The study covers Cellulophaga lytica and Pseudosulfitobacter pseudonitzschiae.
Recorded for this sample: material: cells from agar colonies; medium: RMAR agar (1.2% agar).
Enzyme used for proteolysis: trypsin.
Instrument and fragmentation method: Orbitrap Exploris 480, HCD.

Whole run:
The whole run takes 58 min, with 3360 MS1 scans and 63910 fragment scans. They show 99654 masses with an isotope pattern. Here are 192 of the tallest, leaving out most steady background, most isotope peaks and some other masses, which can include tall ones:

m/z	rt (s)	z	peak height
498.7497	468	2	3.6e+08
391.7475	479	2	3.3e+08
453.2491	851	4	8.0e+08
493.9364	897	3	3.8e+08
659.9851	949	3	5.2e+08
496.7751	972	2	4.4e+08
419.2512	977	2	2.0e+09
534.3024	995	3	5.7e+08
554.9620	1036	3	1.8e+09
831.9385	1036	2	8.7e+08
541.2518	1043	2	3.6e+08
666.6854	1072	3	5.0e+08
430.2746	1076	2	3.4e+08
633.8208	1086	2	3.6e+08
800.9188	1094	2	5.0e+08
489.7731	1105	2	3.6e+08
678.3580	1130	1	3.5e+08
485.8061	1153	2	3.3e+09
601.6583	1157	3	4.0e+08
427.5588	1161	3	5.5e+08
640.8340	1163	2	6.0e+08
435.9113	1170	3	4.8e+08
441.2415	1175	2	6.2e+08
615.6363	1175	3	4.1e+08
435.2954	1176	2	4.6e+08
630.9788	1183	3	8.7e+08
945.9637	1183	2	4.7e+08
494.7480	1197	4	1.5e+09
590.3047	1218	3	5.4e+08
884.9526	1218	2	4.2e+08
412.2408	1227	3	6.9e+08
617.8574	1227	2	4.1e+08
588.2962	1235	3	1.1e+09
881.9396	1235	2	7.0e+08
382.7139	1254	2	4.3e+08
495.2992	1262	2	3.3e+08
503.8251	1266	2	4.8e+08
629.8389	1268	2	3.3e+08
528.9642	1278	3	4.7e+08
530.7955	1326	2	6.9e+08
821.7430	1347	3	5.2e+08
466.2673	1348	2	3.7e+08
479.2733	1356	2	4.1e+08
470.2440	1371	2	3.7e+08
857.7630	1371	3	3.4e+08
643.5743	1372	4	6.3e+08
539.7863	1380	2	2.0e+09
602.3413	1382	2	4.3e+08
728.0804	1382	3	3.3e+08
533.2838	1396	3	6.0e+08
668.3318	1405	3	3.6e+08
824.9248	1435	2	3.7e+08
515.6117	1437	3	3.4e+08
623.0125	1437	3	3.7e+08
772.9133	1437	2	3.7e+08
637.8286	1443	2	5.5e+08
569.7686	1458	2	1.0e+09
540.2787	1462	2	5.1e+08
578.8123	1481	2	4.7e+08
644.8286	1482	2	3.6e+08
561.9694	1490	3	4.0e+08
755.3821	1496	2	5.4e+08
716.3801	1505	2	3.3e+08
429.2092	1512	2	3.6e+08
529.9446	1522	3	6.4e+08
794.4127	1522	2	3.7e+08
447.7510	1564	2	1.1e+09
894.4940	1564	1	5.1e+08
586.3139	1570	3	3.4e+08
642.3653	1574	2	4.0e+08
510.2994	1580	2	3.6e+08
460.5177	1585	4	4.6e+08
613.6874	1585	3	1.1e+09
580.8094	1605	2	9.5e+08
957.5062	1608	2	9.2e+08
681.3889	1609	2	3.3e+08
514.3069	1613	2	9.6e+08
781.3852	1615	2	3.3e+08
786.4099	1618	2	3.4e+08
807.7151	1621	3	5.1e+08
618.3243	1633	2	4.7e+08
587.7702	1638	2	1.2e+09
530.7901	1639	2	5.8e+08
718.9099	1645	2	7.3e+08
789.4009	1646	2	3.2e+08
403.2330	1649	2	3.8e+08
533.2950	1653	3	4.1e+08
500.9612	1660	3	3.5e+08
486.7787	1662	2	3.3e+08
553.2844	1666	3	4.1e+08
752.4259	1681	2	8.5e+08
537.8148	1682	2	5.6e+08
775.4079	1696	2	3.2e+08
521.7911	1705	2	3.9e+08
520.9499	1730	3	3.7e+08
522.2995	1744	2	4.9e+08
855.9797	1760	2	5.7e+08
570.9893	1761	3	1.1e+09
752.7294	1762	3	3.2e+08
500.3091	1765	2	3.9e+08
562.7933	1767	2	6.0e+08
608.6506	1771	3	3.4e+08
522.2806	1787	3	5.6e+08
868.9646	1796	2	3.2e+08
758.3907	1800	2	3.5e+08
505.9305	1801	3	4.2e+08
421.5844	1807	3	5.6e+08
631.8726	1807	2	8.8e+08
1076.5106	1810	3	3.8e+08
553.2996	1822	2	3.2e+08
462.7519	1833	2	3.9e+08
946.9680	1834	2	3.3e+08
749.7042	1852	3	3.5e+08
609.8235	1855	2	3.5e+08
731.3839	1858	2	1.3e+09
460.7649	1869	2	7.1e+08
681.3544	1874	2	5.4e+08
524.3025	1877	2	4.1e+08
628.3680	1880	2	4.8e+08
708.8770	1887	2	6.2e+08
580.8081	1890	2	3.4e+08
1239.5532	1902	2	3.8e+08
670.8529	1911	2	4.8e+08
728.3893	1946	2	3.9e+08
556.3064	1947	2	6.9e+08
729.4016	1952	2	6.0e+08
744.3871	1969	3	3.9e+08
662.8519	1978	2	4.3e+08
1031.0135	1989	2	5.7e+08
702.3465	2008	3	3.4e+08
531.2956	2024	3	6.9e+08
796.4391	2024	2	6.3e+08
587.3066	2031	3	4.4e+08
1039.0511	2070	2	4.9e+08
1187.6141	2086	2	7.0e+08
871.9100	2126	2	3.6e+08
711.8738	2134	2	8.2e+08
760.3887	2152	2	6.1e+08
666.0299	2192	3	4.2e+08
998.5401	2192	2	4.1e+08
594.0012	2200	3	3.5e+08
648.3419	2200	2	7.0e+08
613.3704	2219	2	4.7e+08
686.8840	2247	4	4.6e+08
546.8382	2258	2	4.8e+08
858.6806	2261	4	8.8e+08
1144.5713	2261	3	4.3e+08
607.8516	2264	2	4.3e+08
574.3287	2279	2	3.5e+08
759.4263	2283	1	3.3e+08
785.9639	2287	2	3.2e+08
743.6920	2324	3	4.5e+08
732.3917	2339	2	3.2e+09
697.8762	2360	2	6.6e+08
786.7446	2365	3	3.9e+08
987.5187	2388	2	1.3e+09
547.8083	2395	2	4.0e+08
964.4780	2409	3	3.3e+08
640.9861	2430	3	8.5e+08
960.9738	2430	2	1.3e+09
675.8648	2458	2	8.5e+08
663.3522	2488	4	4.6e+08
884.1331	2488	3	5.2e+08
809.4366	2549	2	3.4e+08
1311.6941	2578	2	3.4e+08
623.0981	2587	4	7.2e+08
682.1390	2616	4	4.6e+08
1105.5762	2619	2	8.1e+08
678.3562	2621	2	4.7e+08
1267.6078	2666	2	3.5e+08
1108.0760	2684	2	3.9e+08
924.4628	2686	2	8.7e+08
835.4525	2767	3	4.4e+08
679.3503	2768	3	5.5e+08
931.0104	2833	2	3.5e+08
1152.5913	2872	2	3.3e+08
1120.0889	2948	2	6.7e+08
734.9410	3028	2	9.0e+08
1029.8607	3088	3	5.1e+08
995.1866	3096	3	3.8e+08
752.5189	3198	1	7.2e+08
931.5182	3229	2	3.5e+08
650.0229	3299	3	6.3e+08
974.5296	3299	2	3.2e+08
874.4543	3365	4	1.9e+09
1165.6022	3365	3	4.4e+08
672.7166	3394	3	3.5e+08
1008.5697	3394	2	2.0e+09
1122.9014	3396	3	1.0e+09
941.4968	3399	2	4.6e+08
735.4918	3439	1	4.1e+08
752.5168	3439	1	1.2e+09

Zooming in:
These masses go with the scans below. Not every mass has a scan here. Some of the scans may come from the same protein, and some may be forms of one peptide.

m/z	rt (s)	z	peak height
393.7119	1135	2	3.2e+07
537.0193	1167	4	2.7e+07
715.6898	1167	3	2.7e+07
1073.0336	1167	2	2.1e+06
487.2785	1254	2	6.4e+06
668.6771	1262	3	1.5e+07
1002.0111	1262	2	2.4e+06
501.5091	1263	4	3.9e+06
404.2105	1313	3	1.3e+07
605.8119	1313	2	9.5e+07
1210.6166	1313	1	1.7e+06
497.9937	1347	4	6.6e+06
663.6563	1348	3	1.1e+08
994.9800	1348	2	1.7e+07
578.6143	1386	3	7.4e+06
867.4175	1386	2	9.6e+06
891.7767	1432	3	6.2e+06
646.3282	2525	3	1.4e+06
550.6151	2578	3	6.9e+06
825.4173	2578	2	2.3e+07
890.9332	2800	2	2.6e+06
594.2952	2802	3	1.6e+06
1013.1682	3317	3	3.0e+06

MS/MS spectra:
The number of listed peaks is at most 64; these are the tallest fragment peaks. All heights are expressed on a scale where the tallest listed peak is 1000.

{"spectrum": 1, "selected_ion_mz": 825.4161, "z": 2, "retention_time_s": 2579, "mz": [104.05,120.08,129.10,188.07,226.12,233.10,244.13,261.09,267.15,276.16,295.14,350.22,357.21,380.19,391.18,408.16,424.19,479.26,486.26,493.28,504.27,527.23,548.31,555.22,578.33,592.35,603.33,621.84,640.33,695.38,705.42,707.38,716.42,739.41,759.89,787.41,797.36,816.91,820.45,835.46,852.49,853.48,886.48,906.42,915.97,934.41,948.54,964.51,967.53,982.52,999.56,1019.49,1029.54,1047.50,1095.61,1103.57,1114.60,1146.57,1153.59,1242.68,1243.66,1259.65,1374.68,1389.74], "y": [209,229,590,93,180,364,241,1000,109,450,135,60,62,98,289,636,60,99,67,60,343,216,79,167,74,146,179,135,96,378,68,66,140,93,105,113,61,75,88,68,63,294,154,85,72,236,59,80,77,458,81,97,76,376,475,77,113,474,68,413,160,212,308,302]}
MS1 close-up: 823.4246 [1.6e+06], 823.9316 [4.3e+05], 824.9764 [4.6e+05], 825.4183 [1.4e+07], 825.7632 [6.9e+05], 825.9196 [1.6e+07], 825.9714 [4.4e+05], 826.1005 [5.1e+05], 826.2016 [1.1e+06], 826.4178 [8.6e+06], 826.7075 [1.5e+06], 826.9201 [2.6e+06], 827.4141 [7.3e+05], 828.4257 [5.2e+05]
Potential peptides:
#1 MEFFIEHLVLDKE - 99%
Fragment annotation: 104.05 is immonium M, 120.08 is immonium F, 233.10 is a2+, 244.13 is int(DK), 261.09 is b2+, 267.15 is int(FF-CO), 276.16 is y2+, 295.14 is int(FF), 350.22 is int(HLV), 357.21 is int(LDK), 380.19 is int(IEH), 391.18 is y3+, 408.16 is b3+, 424.19 is int(EFF), 479.26 is int(EHLV), 486.26 is y4-H2O+, 493.28 is int(IEHL), 504.27 is y4+, 527.23 is a4+, 548.31 is y9++, 555.22 is b4+, 603.33 is y5+, 621.84 is y10++, 695.38 is y11++, 716.42 is y6+, 759.89 is y12++, 797.36 is b6+, 835.46 is y7-H2O+, 853.48 is y7+, 906.42 is a7+, 934.41 is b7+, 964.51 is y8-H2O+, 982.52 is y8+, 1047.50 is b8+, 1095.61 is y9+, 1146.57 is b9+, 1242.68 is y10+, 1259.65 is b10+, 1374.68 is b11+, 1389.74 is y11+

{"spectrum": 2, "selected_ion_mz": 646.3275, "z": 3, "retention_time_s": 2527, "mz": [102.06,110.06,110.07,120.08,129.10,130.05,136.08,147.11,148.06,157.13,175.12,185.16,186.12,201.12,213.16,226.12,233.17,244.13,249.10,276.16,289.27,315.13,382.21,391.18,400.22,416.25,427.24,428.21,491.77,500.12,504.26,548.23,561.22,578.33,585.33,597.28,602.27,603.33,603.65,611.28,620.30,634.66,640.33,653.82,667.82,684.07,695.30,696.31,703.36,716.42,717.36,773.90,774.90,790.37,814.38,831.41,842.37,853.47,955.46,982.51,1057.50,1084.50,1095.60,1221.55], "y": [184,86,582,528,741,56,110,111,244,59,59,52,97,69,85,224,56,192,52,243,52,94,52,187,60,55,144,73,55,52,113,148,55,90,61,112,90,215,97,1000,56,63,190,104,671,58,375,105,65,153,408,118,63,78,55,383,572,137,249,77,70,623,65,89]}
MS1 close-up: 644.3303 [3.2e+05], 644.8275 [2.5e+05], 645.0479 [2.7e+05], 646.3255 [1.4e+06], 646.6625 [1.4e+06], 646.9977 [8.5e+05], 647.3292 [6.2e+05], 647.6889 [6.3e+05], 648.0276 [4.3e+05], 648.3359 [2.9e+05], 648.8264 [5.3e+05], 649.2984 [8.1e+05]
Compared with scan 1, the neutral mass is about 287.14 Da heavier. Shared peaks include that scan's y2+, y3+, y4+, y5+, y6+, y7+, y8+ and y9+. Moved by the same mass: scan 1's b2+ to 548.23 (b4+ here), b3+ to 695.30 (b5+ here), b4+ to 842.37 (b6+ here), b6+ to 1084.50 (b8+ here), b7+ to 1221.55 (b9+ here).
Potential peptides:
#1 RMMEFFIEHLVLDKE - 99%
Fragment annotation: 102.06 is immonium E, 110.07 is immonium H, 120.08 is immonium F, 130.05 is y1-H2O+, 148.06 is y1+, 185.16 is int(LV-CO), 213.16 is int(LV), 244.13 is int(DK), 276.16 is y2+, 391.18 is y3+, 427.24 is y7++, 491.77 is y8++, 504.26 is y4+, 548.23 is b4+, 585.33 is y5-H2O+, 602.27 is b9-H2O++, 603.33 is y5+, 611.28 is b9++, 640.33 is precursor-H2O+++, 667.82 is b10++, 695.30 is b5+, 716.42 is y6+, 717.36 is b11++, 773.90 is b12++, 831.41 is b13++, 842.37 is b6+, 853.47 is y7+, 955.46 is b7+, 982.51 is y8+, 1084.50 is b8+, 1095.60 is y9+, 1221.55 is b9+

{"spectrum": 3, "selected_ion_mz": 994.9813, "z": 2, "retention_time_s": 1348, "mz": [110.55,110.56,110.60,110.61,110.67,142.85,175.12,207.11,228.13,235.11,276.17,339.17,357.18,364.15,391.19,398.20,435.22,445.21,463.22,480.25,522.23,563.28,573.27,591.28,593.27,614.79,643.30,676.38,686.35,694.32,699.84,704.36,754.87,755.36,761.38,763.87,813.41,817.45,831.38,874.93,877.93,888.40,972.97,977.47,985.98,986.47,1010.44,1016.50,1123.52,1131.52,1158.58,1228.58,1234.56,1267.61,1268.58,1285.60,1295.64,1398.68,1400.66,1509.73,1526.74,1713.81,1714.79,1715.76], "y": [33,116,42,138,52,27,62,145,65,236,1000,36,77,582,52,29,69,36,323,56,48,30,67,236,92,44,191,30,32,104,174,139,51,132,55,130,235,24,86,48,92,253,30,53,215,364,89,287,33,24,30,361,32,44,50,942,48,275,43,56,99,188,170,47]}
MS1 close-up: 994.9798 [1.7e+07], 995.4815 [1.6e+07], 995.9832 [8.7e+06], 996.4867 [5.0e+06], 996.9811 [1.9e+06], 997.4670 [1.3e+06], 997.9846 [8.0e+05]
Potential peptides:
#1 SFEVQIGPDKGHTAMDTR - 99%
Fragment annotation: 175.12 is y1+, 207.11 is a2+, 228.13 is int(VQ), 235.11 is b2+, 276.17 is y2+, 339.17 is int(EVQ-H2O), 357.18 is int(EVQ), 364.15 is b3+, 391.19 is y3+, 435.22 is a4+, 445.21 is b4-H2O+, 463.22 is b4+, 522.23 is y4+, 563.28 is a5+, 573.27 is b5-H2O+, 591.28 is b5+, 593.27 is y5+, 614.79 is y11++, 643.30 is y12++, 686.35 is b6-H2O+, 694.32 is y6+, 699.84 is y13++, 704.36 is b6+, 754.87 is y14-H2O++, 755.36 is y14-NH3++, 761.38 is b7+, 763.87 is y14++, 813.41 is y15++, 831.38 is y7+, 877.93 is y16++, 888.40 is y8+, 985.98 is precursor-H2O++, 986.47 is precursor-NH3++, 1016.50 is y9+, 1131.52 is y10+, 1158.58 is b11+, 1228.58 is y11+, 1268.58 is y12-NH3+, 1285.60 is y12+, 1295.64 is b12+, 1398.68 is y13+, 1509.73 is y14-NH3+, 1526.74 is y14+, 1713.81 is b16+

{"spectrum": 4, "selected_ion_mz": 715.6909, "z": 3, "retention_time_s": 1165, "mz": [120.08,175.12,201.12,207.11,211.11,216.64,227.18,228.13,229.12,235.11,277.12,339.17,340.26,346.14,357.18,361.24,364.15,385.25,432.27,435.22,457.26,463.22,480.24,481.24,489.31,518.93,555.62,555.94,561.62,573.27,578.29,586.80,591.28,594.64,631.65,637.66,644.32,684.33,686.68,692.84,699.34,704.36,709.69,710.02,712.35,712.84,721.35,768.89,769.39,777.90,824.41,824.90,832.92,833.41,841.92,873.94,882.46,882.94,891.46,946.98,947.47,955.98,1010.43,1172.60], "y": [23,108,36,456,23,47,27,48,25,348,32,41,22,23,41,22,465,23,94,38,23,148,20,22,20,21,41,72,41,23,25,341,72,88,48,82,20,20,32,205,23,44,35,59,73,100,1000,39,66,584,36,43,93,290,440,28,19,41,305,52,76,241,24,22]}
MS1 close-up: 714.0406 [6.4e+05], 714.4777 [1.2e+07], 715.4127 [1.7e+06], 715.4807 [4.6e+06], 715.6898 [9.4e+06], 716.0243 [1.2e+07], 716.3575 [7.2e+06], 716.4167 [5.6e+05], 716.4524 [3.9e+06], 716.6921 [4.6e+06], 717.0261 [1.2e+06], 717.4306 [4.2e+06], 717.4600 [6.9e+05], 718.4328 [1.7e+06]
Against scan 3, this peptide measures about 156.10 Da heavier. The peaks in common include that scan's b2+, b3+, b4+, b5+, b6+ and y1+. Moved by the same mass, divided by the ion's charge: scan 3's y2+ to 432.27 (y3+ here), y9+ to 1172.60 (y10+ here), y11++ to 692.84 (y12++ here), y12++ to 721.35 (y13++ here), y13++ to 777.90 (y14++ here).
Potential peptides:
#1 SFEVQIGPDKGHTAMDTRR - 99%
Fragment annotation: 120.08 is immonium F, 175.12 is y1+, 201.12 is int(EV-CO), 207.11 is a2+, 211.11 is int(EV-H2O), 216.64 is y3++, 228.13 is int(VQ), 229.12 is int(EV), 235.11 is b2+, 277.12 is int(FE), 339.17 is int(EVQ-H2O), 346.14 is b3-H2O+, 357.18 is int(EVQ), 364.15 is b3+, 432.27 is y3+, 435.22 is a4+, 463.22 is b4+, 573.27 is b5-H2O+, 578.29 is y10-NH3++, 586.80 is y10++, 591.28 is b5+, 594.64 is y16+++, 637.66 is y17+++, 644.32 is y11++, 684.33 is y12-NH3++, 686.68 is y18+++, 692.84 is y12++, 704.36 is b6+, 709.69 is precursor-H2O+++, 710.02 is precursor-NH3+++, 712.35 is y13-H2O++, 712.84 is y13-NH3++, 721.35 is y13++, 768.89 is y14-H2O++, 769.39 is y14-NH3++, 777.90 is y14++, 832.92 is y15-H2O++, 833.41 is y15-NH3++, 841.92 is y15++, 882.94 is y16-NH3++, 891.46 is y16++, 946.98 is y17-H2O++, 947.47 is y17-NH3++, 955.98 is y17++, 1172.60 is y10+

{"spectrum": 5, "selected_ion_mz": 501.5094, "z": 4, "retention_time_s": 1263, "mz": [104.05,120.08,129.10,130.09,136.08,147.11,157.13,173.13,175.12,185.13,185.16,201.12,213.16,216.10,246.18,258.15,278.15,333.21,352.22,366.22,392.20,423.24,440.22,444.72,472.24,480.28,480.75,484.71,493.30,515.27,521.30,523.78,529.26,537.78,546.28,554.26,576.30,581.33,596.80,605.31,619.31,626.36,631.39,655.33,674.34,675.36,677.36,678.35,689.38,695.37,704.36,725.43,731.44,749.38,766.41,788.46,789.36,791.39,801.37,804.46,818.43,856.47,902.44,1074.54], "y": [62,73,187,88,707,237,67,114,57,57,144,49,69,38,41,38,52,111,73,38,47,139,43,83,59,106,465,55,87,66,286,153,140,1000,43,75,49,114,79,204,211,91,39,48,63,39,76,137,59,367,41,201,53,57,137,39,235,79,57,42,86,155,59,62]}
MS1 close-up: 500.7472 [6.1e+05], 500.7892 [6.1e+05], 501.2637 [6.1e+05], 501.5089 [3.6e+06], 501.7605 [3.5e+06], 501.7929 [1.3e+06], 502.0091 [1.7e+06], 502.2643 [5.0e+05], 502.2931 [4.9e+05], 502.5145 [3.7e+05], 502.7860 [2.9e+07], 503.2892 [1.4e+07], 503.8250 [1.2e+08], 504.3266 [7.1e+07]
Potential peptides:
#1 IRNHPLNDNYANTFSVK - 99%
Fragment annotation: 120.08 is immonium F, 129.10 is y1-H2O+, 130.09 is y1-NH3+, 136.08 is immonium Y, 147.11 is y1+, 216.10 is int(NT), 246.18 is y2+, 333.21 is y3+, 366.22 is b6++, 423.24 is b7++, 440.22 is int(PLND), 472.24 is b8-NH3++, 480.28 is y4+, 480.75 is b8++, 493.30 is a4+, 521.30 is b4+, 529.26 is b9-NH3++, 537.78 is b9++, 554.26 is int(PLNDN), 581.33 is y5+, 619.31 is b10++, 677.36 is y6-H2O+, 678.35 is y6-NH3+, 695.37 is y6+, 749.38 is y7-NH3+, 766.41 is y7+, 1074.54 is b9+

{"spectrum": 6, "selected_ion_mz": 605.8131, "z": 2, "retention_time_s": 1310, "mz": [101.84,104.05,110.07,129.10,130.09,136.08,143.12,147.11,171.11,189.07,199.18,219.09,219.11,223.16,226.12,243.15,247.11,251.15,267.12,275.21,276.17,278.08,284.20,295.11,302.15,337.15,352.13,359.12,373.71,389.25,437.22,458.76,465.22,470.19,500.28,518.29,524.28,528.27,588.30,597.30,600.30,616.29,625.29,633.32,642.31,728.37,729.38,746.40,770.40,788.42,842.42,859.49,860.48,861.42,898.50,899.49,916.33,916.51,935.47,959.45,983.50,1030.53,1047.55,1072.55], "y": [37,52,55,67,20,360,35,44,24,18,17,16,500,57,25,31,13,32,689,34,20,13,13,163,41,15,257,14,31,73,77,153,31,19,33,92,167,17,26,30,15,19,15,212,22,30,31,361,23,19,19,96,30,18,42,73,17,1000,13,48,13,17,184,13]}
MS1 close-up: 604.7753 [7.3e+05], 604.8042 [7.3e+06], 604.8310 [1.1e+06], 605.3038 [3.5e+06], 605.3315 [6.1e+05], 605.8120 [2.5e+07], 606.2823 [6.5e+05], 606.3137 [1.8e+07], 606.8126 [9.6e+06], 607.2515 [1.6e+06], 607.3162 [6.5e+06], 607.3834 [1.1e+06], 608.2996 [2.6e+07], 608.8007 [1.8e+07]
Potential peptides:
#1 YMGLLDENKK - 99%
Fragment annotation: 104.05 is immonium M, 129.10 is y1-H2O+, 130.09 is y1-NH3+, 136.08 is immonium Y, 143.12 is int(GL-CO), 147.11 is y1+, 171.11 is int(GL), 189.07 is int(MG), 243.15 is int(NK), 267.12 is a2+, 275.21 is y2+, 284.20 is int(GLL), 295.11 is b2+, 302.15 is int(MGL), 352.13 is b3+, 359.12 is int(DEN), 373.71 is y6++, 389.25 is y3+, 437.22 is a4+, 458.76 is y8++, 465.22 is b4+, 500.28 is y4-H2O+, 518.29 is y4+, 524.28 is y9++, 597.30 is precursor-NH3++, 616.29 is y5-NH3+, 633.32 is y5+, 729.38 is y6-NH3+, 746.40 is y6+, 859.49 is y7+, 898.50 is y8-H2O+, 899.49 is y8-NH3+, 916.51 is y8+, 1030.53 is y9-NH3+, 1047.55 is y9+

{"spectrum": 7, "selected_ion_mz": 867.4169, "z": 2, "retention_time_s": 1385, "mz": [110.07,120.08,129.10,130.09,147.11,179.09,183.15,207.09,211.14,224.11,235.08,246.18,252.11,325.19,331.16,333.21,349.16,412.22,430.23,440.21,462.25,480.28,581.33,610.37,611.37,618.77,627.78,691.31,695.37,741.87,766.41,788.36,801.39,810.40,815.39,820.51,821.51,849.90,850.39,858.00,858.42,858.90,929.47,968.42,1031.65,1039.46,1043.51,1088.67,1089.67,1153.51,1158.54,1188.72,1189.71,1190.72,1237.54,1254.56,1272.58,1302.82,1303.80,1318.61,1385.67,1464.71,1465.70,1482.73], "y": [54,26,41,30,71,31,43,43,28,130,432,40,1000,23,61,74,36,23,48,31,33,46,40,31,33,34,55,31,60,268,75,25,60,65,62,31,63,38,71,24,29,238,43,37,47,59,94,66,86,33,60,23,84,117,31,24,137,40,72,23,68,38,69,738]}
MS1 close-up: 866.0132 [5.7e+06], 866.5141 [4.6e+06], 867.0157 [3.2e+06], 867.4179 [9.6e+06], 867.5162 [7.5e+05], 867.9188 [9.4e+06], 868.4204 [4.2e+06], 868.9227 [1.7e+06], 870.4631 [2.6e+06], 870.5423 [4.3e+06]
Compared with scan 5, the neutral mass is about 269.19 Da lighter. The peaks in common include that scan's y1+, y2+, y3+, y4+, y5+, y6+ and y7+. Shifted by that mass: that scan's b4+ to 252.11 (b2+ here).
Potential peptides:
#1 NHPLNDNYANTFSVK - 99%
Fragment annotation: 110.07 is immonium H, 120.08 is immonium F, 129.10 is y1-H2O+, 130.09 is y1-NH3+, 147.11 is y1+, 183.15 is int(PL-CO), 211.14 is int(PL), 224.11 is a2+, 235.08 is b2-NH3+, 246.18 is y2+, 252.11 is b2+, 325.19 is int(PLN), 333.21 is y3+, 349.16 is b3+, 440.21 is int(PLND), 462.25 is b4+, 480.28 is y4+, 581.33 is y5+, 618.77 is b11-H2O++, 627.78 is b11++, 691.31 is b6+, 695.37 is y6+, 741.87 is y13++, 766.41 is y7+, 801.39 is y14-H2O++, 810.40 is y14++, 858.42 is precursor-H2O++, 858.90 is precursor-NH3++, 929.47 is y8+, 968.42 is b8+, 1039.46 is b9+, 1043.51 is y9+, 1153.51 is b10+, 1158.54 is y10+, 1237.54 is b11-NH3+, 1254.56 is b11+, 1272.58 is y11+, 1385.67 is y12+, 1464.71 is y13-H2O+, 1465.70 is y13-NH3+, 1482.73 is y13+
Further peaks fit a co-eluting peptide: TTGAVITGPIPLPTHKK, charge 2, m/z 866.01; its peaks: 331.16 is b4+, 430.23 is b5+, 610.37 is y5+, 820.51 is y7+

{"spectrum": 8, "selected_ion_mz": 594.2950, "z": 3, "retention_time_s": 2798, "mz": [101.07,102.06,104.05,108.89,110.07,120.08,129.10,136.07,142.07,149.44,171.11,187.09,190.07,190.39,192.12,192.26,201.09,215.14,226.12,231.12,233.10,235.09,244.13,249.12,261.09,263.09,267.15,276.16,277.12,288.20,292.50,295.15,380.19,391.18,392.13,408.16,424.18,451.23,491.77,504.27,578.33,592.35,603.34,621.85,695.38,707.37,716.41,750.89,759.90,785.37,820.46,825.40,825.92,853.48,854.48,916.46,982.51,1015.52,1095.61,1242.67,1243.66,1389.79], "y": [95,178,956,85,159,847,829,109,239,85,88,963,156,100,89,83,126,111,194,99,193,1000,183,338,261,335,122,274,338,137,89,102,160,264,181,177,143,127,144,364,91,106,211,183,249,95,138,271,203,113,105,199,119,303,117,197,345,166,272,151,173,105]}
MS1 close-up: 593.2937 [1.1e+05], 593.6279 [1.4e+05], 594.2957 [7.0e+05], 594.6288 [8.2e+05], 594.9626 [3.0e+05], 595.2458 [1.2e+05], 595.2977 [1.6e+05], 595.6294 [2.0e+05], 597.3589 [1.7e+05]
Against scan 1, the neutral mass is about 131.05 Da heavier. Recurring here: that scan's y6+, y7+, y8+, y9+, y10+, y10++, y11++ and y12++. Shifted by that mass: scan 1's b2+ to 392.13 (b3+ here).
Potential peptides:
#1 MMEFFIEHLVLDKE - 99%
Fragment annotation: 102.06 is immonium E, 104.05 is immonium M, 110.07 is immonium H, 120.08 is immonium F, 187.09 is y3-H2O++, 233.10 is int(ME-CO), 235.09 is a2+, 244.13 is int(DK), 249.12 is int(EF-CO), 261.09 is int(ME), 263.09 is b2+, 267.15 is int(FF-CO), 276.16 is y2+, 277.12 is int(EF), 295.15 is int(FF), 380.19 is int(IEH), 391.18 is y3+, 392.13 is b3+, 408.16 is int(MEF), 491.77 is y8++, 504.27 is y4+, 603.34 is y5+, 621.85 is y10++, 695.38 is y11++, 716.41 is y6+, 750.89 is y12-H2O++, 759.90 is y12++, 825.40 is y13++, 853.48 is y7+, 982.51 is y8+, 1095.61 is y9+, 1242.67 is y10+, 1243.66 is y10+ isotope

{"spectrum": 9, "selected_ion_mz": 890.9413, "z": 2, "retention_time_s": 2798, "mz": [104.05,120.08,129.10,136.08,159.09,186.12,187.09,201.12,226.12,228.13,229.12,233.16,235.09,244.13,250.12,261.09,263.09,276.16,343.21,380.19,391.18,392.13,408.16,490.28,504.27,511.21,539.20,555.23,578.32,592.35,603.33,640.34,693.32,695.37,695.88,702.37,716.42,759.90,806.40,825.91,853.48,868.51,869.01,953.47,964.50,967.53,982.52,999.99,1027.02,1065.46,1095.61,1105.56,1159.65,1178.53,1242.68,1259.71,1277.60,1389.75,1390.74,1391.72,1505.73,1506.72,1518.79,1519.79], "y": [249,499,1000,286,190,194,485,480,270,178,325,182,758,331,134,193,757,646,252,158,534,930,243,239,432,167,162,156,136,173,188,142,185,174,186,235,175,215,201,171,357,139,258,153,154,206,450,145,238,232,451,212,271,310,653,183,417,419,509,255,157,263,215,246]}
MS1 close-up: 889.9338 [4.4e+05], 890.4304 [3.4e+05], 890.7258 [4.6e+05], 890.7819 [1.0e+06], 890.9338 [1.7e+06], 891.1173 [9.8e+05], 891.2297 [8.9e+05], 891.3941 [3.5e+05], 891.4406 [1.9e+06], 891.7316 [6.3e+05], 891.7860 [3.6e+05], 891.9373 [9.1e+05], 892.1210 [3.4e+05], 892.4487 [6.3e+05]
The same neutral mass as scan 8, at another charge and at about the same time. Shared peaks include that scan's y5+, y6+, y7+, y8+, y9+, y10+, y11++ and y12++.
Potential peptides:
#1 MMEFFIEHLVLDKE - 99%
Fragment annotation: 104.05 is immonium M, 120.08 is immonium F, 201.12 is int(LD-CO), 229.12 is int(LD), 235.09 is a2+, 244.13 is int(DK), 261.09 is int(ME), 263.09 is b2+, 276.16 is y2+, 380.19 is int(IEH), 391.18 is y3+, 392.13 is b3+, 408.16 is int(MEF), 504.27 is y4+, 511.21 is a4+, 539.20 is b4+, 555.23 is int(MEFF), 603.33 is y5+, 695.37 is y11++, 695.88 is y11++ isotope, 716.42 is y6+, 759.90 is y12++, 853.48 is y7+, 964.50 is y8-H2O+, 982.52 is y8+, 1065.46 is b8+, 1095.61 is y9+, 1178.53 is b9+, 1242.68 is y10+, 1277.60 is b10+, 1389.75 is y11+, 1505.73 is b12+, 1506.72 is b12+ isotope, 1518.79 is y12+, 1519.79 is y12+ isotope

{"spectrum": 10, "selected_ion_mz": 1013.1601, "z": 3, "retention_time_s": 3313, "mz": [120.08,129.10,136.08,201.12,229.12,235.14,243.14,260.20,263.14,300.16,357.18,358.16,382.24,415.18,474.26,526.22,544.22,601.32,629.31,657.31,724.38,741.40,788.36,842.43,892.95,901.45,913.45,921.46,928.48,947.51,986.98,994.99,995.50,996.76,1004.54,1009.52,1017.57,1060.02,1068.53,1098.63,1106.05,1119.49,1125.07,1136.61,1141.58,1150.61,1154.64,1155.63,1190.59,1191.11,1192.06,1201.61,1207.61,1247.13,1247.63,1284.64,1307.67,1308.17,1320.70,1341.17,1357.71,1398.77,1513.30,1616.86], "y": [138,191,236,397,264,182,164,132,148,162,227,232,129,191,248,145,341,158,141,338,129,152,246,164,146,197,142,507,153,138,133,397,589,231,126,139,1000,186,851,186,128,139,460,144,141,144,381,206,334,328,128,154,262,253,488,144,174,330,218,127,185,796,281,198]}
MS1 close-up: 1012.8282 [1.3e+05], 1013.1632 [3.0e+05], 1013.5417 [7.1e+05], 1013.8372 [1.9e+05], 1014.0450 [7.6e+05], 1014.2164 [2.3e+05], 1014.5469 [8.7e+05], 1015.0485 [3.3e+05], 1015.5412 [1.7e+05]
Potential peptides:
#1 DLEGELMIFFGTSDNNVHPANSLQFIK selected as M+1 - 90%
Fragment annotation: 120.08 is immonium F, 129.10 is y1-H2O+, 201.12 is a2+, 229.12 is b2+, 243.14 is int(LE), 260.20 is y2+, 300.16 is int(LEG), 358.16 is b3+, 415.18 is b4+, 526.22 is b5-H2O+, 544.22 is b5+, 629.31 is a6+, 657.31 is b6+, 741.40 is y13++, 788.36 is b7+, 842.43 is y15++, 892.95 is y16++, 901.45 is b8+, 921.46 is y17++, 994.99 is y18++, 1017.57 is y9+, 1060.02 is y19-NH3++, 1068.53 is y19++, 1125.07 is y20++, 1136.61 is y10-H2O+, 1154.64 is y10+, 1190.59 is y21++, 1247.13 is y22++, 1247.63 is y22++ isotope

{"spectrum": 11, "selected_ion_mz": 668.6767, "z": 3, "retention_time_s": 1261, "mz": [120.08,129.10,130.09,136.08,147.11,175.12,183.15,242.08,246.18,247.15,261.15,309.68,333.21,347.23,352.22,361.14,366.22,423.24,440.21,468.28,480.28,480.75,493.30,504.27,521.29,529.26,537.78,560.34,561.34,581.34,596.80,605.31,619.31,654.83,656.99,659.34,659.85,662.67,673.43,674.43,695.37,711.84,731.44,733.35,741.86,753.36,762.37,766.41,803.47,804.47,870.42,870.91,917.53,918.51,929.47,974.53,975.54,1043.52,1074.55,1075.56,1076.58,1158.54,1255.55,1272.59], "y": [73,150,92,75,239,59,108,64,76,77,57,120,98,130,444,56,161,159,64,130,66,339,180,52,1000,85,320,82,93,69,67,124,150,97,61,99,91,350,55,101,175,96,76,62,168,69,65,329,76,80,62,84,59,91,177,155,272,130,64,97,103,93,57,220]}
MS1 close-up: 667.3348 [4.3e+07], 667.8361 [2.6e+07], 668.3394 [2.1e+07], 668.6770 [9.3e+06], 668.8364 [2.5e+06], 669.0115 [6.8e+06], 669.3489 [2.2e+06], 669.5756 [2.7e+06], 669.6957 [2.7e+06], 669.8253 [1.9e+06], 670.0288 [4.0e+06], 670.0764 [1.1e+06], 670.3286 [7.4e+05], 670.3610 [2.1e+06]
Potential peptides:
#1 IRNHPLNDNYANTFSVK selected as M+1 - 99%
Fragment annotation: 120.08 is immonium F, 129.10 is y1-H2O+, 130.09 is y1-NH3+, 136.08 is immonium Y, 147.11 is y1+, 246.18 is y2+, 261.15 is b4++, 309.68 is b5++, 333.21 is y3+, 366.22 is b6++, 423.24 is b7++, 440.21 is int(PLND), 480.28 is y4+, 480.75 is b8++, 493.30 is a4+, 504.27 is b4-NH3+, 521.29 is b4+, 529.26 is b9-NH3++, 537.78 is b9++, 581.34 is y5+, 619.31 is b10++, 654.83 is b11++, 662.67 is precursor-NH3+++, 695.37 is y6+, 711.84 is b12++, 731.44 is b6+, 733.35 is y13-NH3++, 741.86 is y13++, 753.36 is b13-H2O++, 762.37 is b13++, 766.41 is y7+, 870.42 is b15-H2O++, 870.91 is b15-NH3++, 929.47 is y8+, 1043.52 is y9+, 1074.55 is b9+, 1075.56 is b9+ isotope, 1158.54 is y10+, 1255.55 is y11-NH3+, 1272.59 is y11+

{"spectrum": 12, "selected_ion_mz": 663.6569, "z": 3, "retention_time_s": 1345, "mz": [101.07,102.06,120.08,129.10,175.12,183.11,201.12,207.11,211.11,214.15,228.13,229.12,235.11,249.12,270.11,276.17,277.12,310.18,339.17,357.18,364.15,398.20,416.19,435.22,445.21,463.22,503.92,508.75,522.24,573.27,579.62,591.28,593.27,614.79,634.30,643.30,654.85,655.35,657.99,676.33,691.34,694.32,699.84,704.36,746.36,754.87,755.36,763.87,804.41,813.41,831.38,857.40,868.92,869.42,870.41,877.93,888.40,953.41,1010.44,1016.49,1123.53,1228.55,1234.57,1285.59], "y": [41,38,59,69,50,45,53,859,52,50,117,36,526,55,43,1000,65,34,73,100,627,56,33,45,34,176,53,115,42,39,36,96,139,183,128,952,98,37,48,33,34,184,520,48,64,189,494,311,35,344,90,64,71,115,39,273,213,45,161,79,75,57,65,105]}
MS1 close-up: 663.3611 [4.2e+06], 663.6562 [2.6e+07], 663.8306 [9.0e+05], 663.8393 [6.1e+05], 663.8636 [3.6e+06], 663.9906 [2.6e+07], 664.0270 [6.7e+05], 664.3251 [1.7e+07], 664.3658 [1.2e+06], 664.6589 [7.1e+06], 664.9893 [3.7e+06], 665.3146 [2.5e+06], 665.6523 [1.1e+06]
Same neutral mass as scan 3, in a different charge state and at about the same time. The peaks in common include that scan's y9+, y11++, y12+, y12++, y13++, y14++, y15++ and y16++.
Potential peptides:
#1 SFEVQIGPDKGHTAMDTR - 99%
Fragment annotation: 101.07 is immonium Q, 102.06 is immonium E, 120.08 is immonium F, 175.12 is y1+, 201.12 is int(EV-CO), 207.11 is a2+, 211.11 is int(EV-H2O), 228.13 is int(VQ), 229.12 is int(EV), 235.11 is b2+, 249.12 is int(FE-CO), 270.11 is int(GPD), 276.17 is y2+, 277.12 is int(FE), 339.17 is int(EVQ-H2O), 357.18 is int(EVQ), 364.15 is b3+, 398.20 is int(GPDK), 416.19 is y7++, 435.22 is a4+, 445.21 is b4-H2O+, 463.22 is b4+, 508.75 is y9++, 522.24 is y4+, 573.27 is b5-H2O+, 591.28 is b5+, 593.27 is y5+, 614.79 is y11++, 634.30 is y12-H2O++, 643.30 is y12++, 694.32 is y6+, 699.84 is y13++, 704.36 is b6+, 754.87 is y14-H2O++, 755.36 is y14-NH3++, 763.87 is y14++, 804.41 is y15-H2O++, 813.41 is y15++, 831.38 is y7+, 857.40 is b16++, 868.92 is y16-H2O++, 869.42 is y16-H2O++ isotope, 877.93 is y16++, 888.40 is y8+, 1016.49 is y9+, 1285.59 is y12+

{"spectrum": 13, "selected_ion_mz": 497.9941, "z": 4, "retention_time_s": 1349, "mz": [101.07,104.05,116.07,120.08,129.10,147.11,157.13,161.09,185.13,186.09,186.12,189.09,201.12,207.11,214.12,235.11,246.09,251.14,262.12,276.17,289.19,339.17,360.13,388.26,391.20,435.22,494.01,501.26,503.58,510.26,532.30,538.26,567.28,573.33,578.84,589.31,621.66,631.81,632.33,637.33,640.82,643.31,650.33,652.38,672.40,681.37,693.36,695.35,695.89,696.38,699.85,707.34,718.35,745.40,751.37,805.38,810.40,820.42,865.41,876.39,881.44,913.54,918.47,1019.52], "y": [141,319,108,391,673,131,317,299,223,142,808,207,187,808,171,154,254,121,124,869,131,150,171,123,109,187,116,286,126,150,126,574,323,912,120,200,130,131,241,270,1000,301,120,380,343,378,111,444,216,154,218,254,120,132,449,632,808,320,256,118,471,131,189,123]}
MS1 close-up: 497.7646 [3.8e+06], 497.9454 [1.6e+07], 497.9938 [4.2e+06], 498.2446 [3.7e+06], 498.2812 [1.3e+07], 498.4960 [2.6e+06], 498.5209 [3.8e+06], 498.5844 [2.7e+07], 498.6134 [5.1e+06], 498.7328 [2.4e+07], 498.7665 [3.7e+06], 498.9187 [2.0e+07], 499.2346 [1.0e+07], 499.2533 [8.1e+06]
The same neutral mass as scan 3, in a different charge state and at about the same time. Recurring here: that scan's b2+, y2+, y3+, y12++ and y13++.
Potential peptides:
#1 SFEVQIGPDKGHTAMDTR - 90%
Fragment annotation: 101.07 is immonium Q, 104.05 is immonium M, 120.08 is immonium F, 207.11 is a2+, 235.11 is b2+, 276.17 is y2+, 391.20 is y3+, 643.31 is y12++, 699.85 is y13++
Further peaks fit a co-eluting peptide: NVFNTISEGGRDGK, charge 3, m/z 498.58; its peaks: 147.11 is y1+, 214.12 is b2+, 589.31 is y6+, 718.35 is y7+, 805.38 is y8+, 918.47 is y9+, 1019.52 is y10+

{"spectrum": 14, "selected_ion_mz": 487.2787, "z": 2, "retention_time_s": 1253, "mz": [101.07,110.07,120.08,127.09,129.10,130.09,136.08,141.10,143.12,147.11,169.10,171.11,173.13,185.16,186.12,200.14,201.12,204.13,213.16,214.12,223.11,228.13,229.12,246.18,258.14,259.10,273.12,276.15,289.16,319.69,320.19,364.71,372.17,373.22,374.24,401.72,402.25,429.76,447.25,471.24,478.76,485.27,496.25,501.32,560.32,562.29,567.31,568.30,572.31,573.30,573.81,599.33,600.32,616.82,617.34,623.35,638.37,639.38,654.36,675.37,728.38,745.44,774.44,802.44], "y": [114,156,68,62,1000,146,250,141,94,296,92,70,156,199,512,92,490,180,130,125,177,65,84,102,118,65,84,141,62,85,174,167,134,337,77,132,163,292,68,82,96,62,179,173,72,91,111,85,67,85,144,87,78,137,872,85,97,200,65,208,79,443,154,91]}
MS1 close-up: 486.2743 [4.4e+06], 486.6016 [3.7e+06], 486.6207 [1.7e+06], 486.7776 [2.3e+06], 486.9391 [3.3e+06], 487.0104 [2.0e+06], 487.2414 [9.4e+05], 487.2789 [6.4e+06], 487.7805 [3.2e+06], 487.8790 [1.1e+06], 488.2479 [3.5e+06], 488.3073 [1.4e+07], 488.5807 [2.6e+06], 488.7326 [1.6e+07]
Potential peptides:
#1 DLKGWQVK - 99%
Fragment annotation: 101.07 is immonium Q, 129.10 is y1-H2O+, 130.09 is y1-NH3+, 147.11 is y1+, 201.12 is a2+, 229.12 is b2+, 246.18 is y2+, 364.71 is y6-NH3++, 372.17 is int(GWQ), 373.22 is y6++, 374.24 is y3+, 429.76 is y7++, 478.76 is precursor-NH3++, 560.32 is y4+, 600.32 is b5+, 617.34 is y5+, 745.44 is y6+

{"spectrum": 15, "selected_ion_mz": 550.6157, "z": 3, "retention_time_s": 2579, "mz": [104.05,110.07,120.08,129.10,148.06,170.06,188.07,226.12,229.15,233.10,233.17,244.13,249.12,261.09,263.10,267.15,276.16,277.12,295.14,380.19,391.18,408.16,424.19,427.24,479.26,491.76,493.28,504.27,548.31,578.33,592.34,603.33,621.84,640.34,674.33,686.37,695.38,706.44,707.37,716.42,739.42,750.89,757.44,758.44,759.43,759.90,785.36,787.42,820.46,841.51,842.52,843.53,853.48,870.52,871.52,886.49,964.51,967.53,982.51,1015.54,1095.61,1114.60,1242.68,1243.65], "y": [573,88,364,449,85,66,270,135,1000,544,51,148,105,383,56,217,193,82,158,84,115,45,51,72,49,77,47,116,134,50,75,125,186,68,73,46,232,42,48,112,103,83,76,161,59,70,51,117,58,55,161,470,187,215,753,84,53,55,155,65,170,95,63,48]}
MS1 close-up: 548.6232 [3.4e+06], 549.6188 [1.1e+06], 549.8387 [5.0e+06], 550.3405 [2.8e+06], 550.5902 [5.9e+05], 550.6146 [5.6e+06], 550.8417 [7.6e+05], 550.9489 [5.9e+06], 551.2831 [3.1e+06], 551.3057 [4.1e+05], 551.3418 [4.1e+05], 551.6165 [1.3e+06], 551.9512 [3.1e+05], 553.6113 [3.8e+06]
The same neutral mass as scan 1, in a different charge state and at about the same time. Recurring here: scan 1's y7+, y8+, y9+, y9++, y10+, y10++, y11++ and y12++.
Potential peptides:
#1 MEFFIEHLVLDKE - 99%
Fragment annotation: 104.05 is immonium M, 110.07 is immonium H, 120.08 is immonium F, 148.06 is y1+, 233.10 is a2+, 244.13 is int(DK), 249.12 is int(EF-CO), 261.09 is b2+, 267.15 is int(FF-CO), 276.16 is y2+, 277.12 is int(EF), 295.14 is int(FF), 380.19 is int(IEH), 391.18 is y3+, 408.16 is b3+, 424.19 is int(EFF), 427.24 is y7++, 479.26 is int(EHLV), 491.76 is y8++, 493.28 is int(IEHL), 504.27 is y4+, 548.31 is y9++, 603.33 is y5+, 621.84 is y10++, 686.37 is y11-H2O++, 695.38 is y11++, 716.42 is y6+, 750.89 is y12-H2O++, 759.90 is y12++, 853.48 is y7+, 964.51 is y8-H2O+, 982.51 is y8+, 1095.61 is y9+, 1242.68 is y10+

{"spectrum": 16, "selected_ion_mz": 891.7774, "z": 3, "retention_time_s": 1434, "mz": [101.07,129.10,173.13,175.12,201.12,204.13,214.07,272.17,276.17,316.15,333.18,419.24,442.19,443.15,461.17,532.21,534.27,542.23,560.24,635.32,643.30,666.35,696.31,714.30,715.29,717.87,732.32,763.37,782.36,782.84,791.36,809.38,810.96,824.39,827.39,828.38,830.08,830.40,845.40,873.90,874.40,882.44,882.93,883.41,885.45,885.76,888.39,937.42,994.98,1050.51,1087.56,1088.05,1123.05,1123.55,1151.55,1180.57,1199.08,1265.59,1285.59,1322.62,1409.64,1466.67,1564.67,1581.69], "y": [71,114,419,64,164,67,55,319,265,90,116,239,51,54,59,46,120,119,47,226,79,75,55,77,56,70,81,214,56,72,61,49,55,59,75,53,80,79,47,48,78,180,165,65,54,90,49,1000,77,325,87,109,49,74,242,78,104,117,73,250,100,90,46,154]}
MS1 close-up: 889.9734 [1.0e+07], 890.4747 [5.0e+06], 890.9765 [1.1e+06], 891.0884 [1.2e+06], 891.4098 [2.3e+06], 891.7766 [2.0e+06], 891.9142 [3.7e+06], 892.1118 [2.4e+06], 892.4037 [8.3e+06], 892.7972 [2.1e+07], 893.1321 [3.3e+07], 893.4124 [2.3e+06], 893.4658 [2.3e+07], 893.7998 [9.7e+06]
Potential peptides:
#1 ALQDAGKSFEVQIGPDKGHTAMDTR selected as M+1 - 90%
Fragment annotation: 101.07 is immonium Q, 175.12 is y1+, 276.17 is y2+, 643.30 is y12++, 666.35 is b7-H2O+, 885.76 is precursor-NH3+++, 888.39 is y8+, 994.98 is y18++, 1050.51 is y19-NH3++, 1123.05 is y21++, 1123.55 is y21++ isotope, 1180.57 is y22++, 1199.08 is b23++, 1285.59 is y12+

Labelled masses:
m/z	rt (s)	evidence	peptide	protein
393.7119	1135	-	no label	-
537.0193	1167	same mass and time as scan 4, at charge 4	SFEVQIGPDKGHTAMDTRR	Dipeptidyl-peptidase IV (F0RF75)
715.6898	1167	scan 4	SFEVQIGPDKGHTAMDTRR	Dipeptidyl-peptidase IV (F0RF75)
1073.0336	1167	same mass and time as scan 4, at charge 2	SFEVQIGPDKGHTAMDTRR	Dipeptidyl-peptidase IV (F0RF75)
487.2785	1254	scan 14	DLKGWQVK	3-keto-alpha-glucoside-1,2-lyase/3-keto-2-hydroxy-glucal hydratase domain-containing protein (F0RD37)
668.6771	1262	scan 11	IRNHPLNDNYANTFSVK selected as M+1	3-keto-alpha-glucoside-1,2-lyase/3-keto-2-hydroxy-glucal hydratase domain-containing protein (F0RD37)
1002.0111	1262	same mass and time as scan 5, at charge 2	IRNHPLNDNYANTFSVK	3-keto-alpha-glucoside-1,2-lyase/3-keto-2-hydroxy-glucal hydratase domain-containing protein (F0RD37)
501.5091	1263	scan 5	IRNHPLNDNYANTFSVK	3-keto-alpha-glucoside-1,2-lyase/3-keto-2-hydroxy-glucal hydratase domain-containing protein (F0RD37)
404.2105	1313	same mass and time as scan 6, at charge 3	YMGLLDENKK	Dipeptidyl-peptidase IV (F0RF75)
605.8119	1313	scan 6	YMGLLDENKK	Dipeptidyl-peptidase IV (F0RF75)
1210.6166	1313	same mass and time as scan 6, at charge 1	YMGLLDENKK	Dipeptidyl-peptidase IV (F0RF75)
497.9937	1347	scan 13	SFEVQIGPDKGHTAMDTR	Dipeptidyl-peptidase IV (F0RF75)
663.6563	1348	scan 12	SFEVQIGPDKGHTAMDTR	Dipeptidyl-peptidase IV (F0RF75)
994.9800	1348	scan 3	SFEVQIGPDKGHTAMDTR	Dipeptidyl-peptidase IV (F0RF75)
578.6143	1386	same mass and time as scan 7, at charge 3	NHPLNDNYANTFSVK	3-keto-alpha-glucoside-1,2-lyase/3-keto-2-hydroxy-glucal hydratase domain-containing protein (F0RD37)
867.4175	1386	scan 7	NHPLNDNYANTFSVK	3-keto-alpha-glucoside-1,2-lyase/3-keto-2-hydroxy-glucal hydratase domain-containing protein (F0RD37)
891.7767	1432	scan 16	ALQDAGKSFEVQIGPDKGHTAMDTR selected as M+1	Dipeptidyl-peptidase IV (F0RF75)
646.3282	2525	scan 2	RMMEFFIEHLVLDKE	Dipeptidyl-peptidase IV (F0RF75)
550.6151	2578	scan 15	MEFFIEHLVLDKE	Dipeptidyl-peptidase IV (F0RF75)
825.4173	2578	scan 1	MEFFIEHLVLDKE	Dipeptidyl-peptidase IV (F0RF75)
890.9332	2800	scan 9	MMEFFIEHLVLDKE	Dipeptidyl-peptidase IV (F0RF75)
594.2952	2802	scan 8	MMEFFIEHLVLDKE	Dipeptidyl-peptidase IV (F0RF75)
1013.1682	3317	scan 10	DLEGELMIFFGTSDNNVHPANSLQFIK selected as M+1	Dipeptidyl-peptidase IV (F0RF75)

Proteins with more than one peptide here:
- Scans 1, 2, 3, 4, 6, 8, 9, 10, 12, 13, 15 and 16: 8 peptides of Dipeptidyl-peptidase IV (Celly_3275, F0RF75). These scans cover residues 601-610 and 623-689 of its 689 residues.
- Scans 5, 7, 11 and 14: 3 peptides of 3-keto-alpha-glucoside-1,2-lyase/3-keto-2-hydroxy-glucal hydratase domain-containing protein (Celly_1915, F0RD37). These scans cover residues 36-60 of its 272 residues.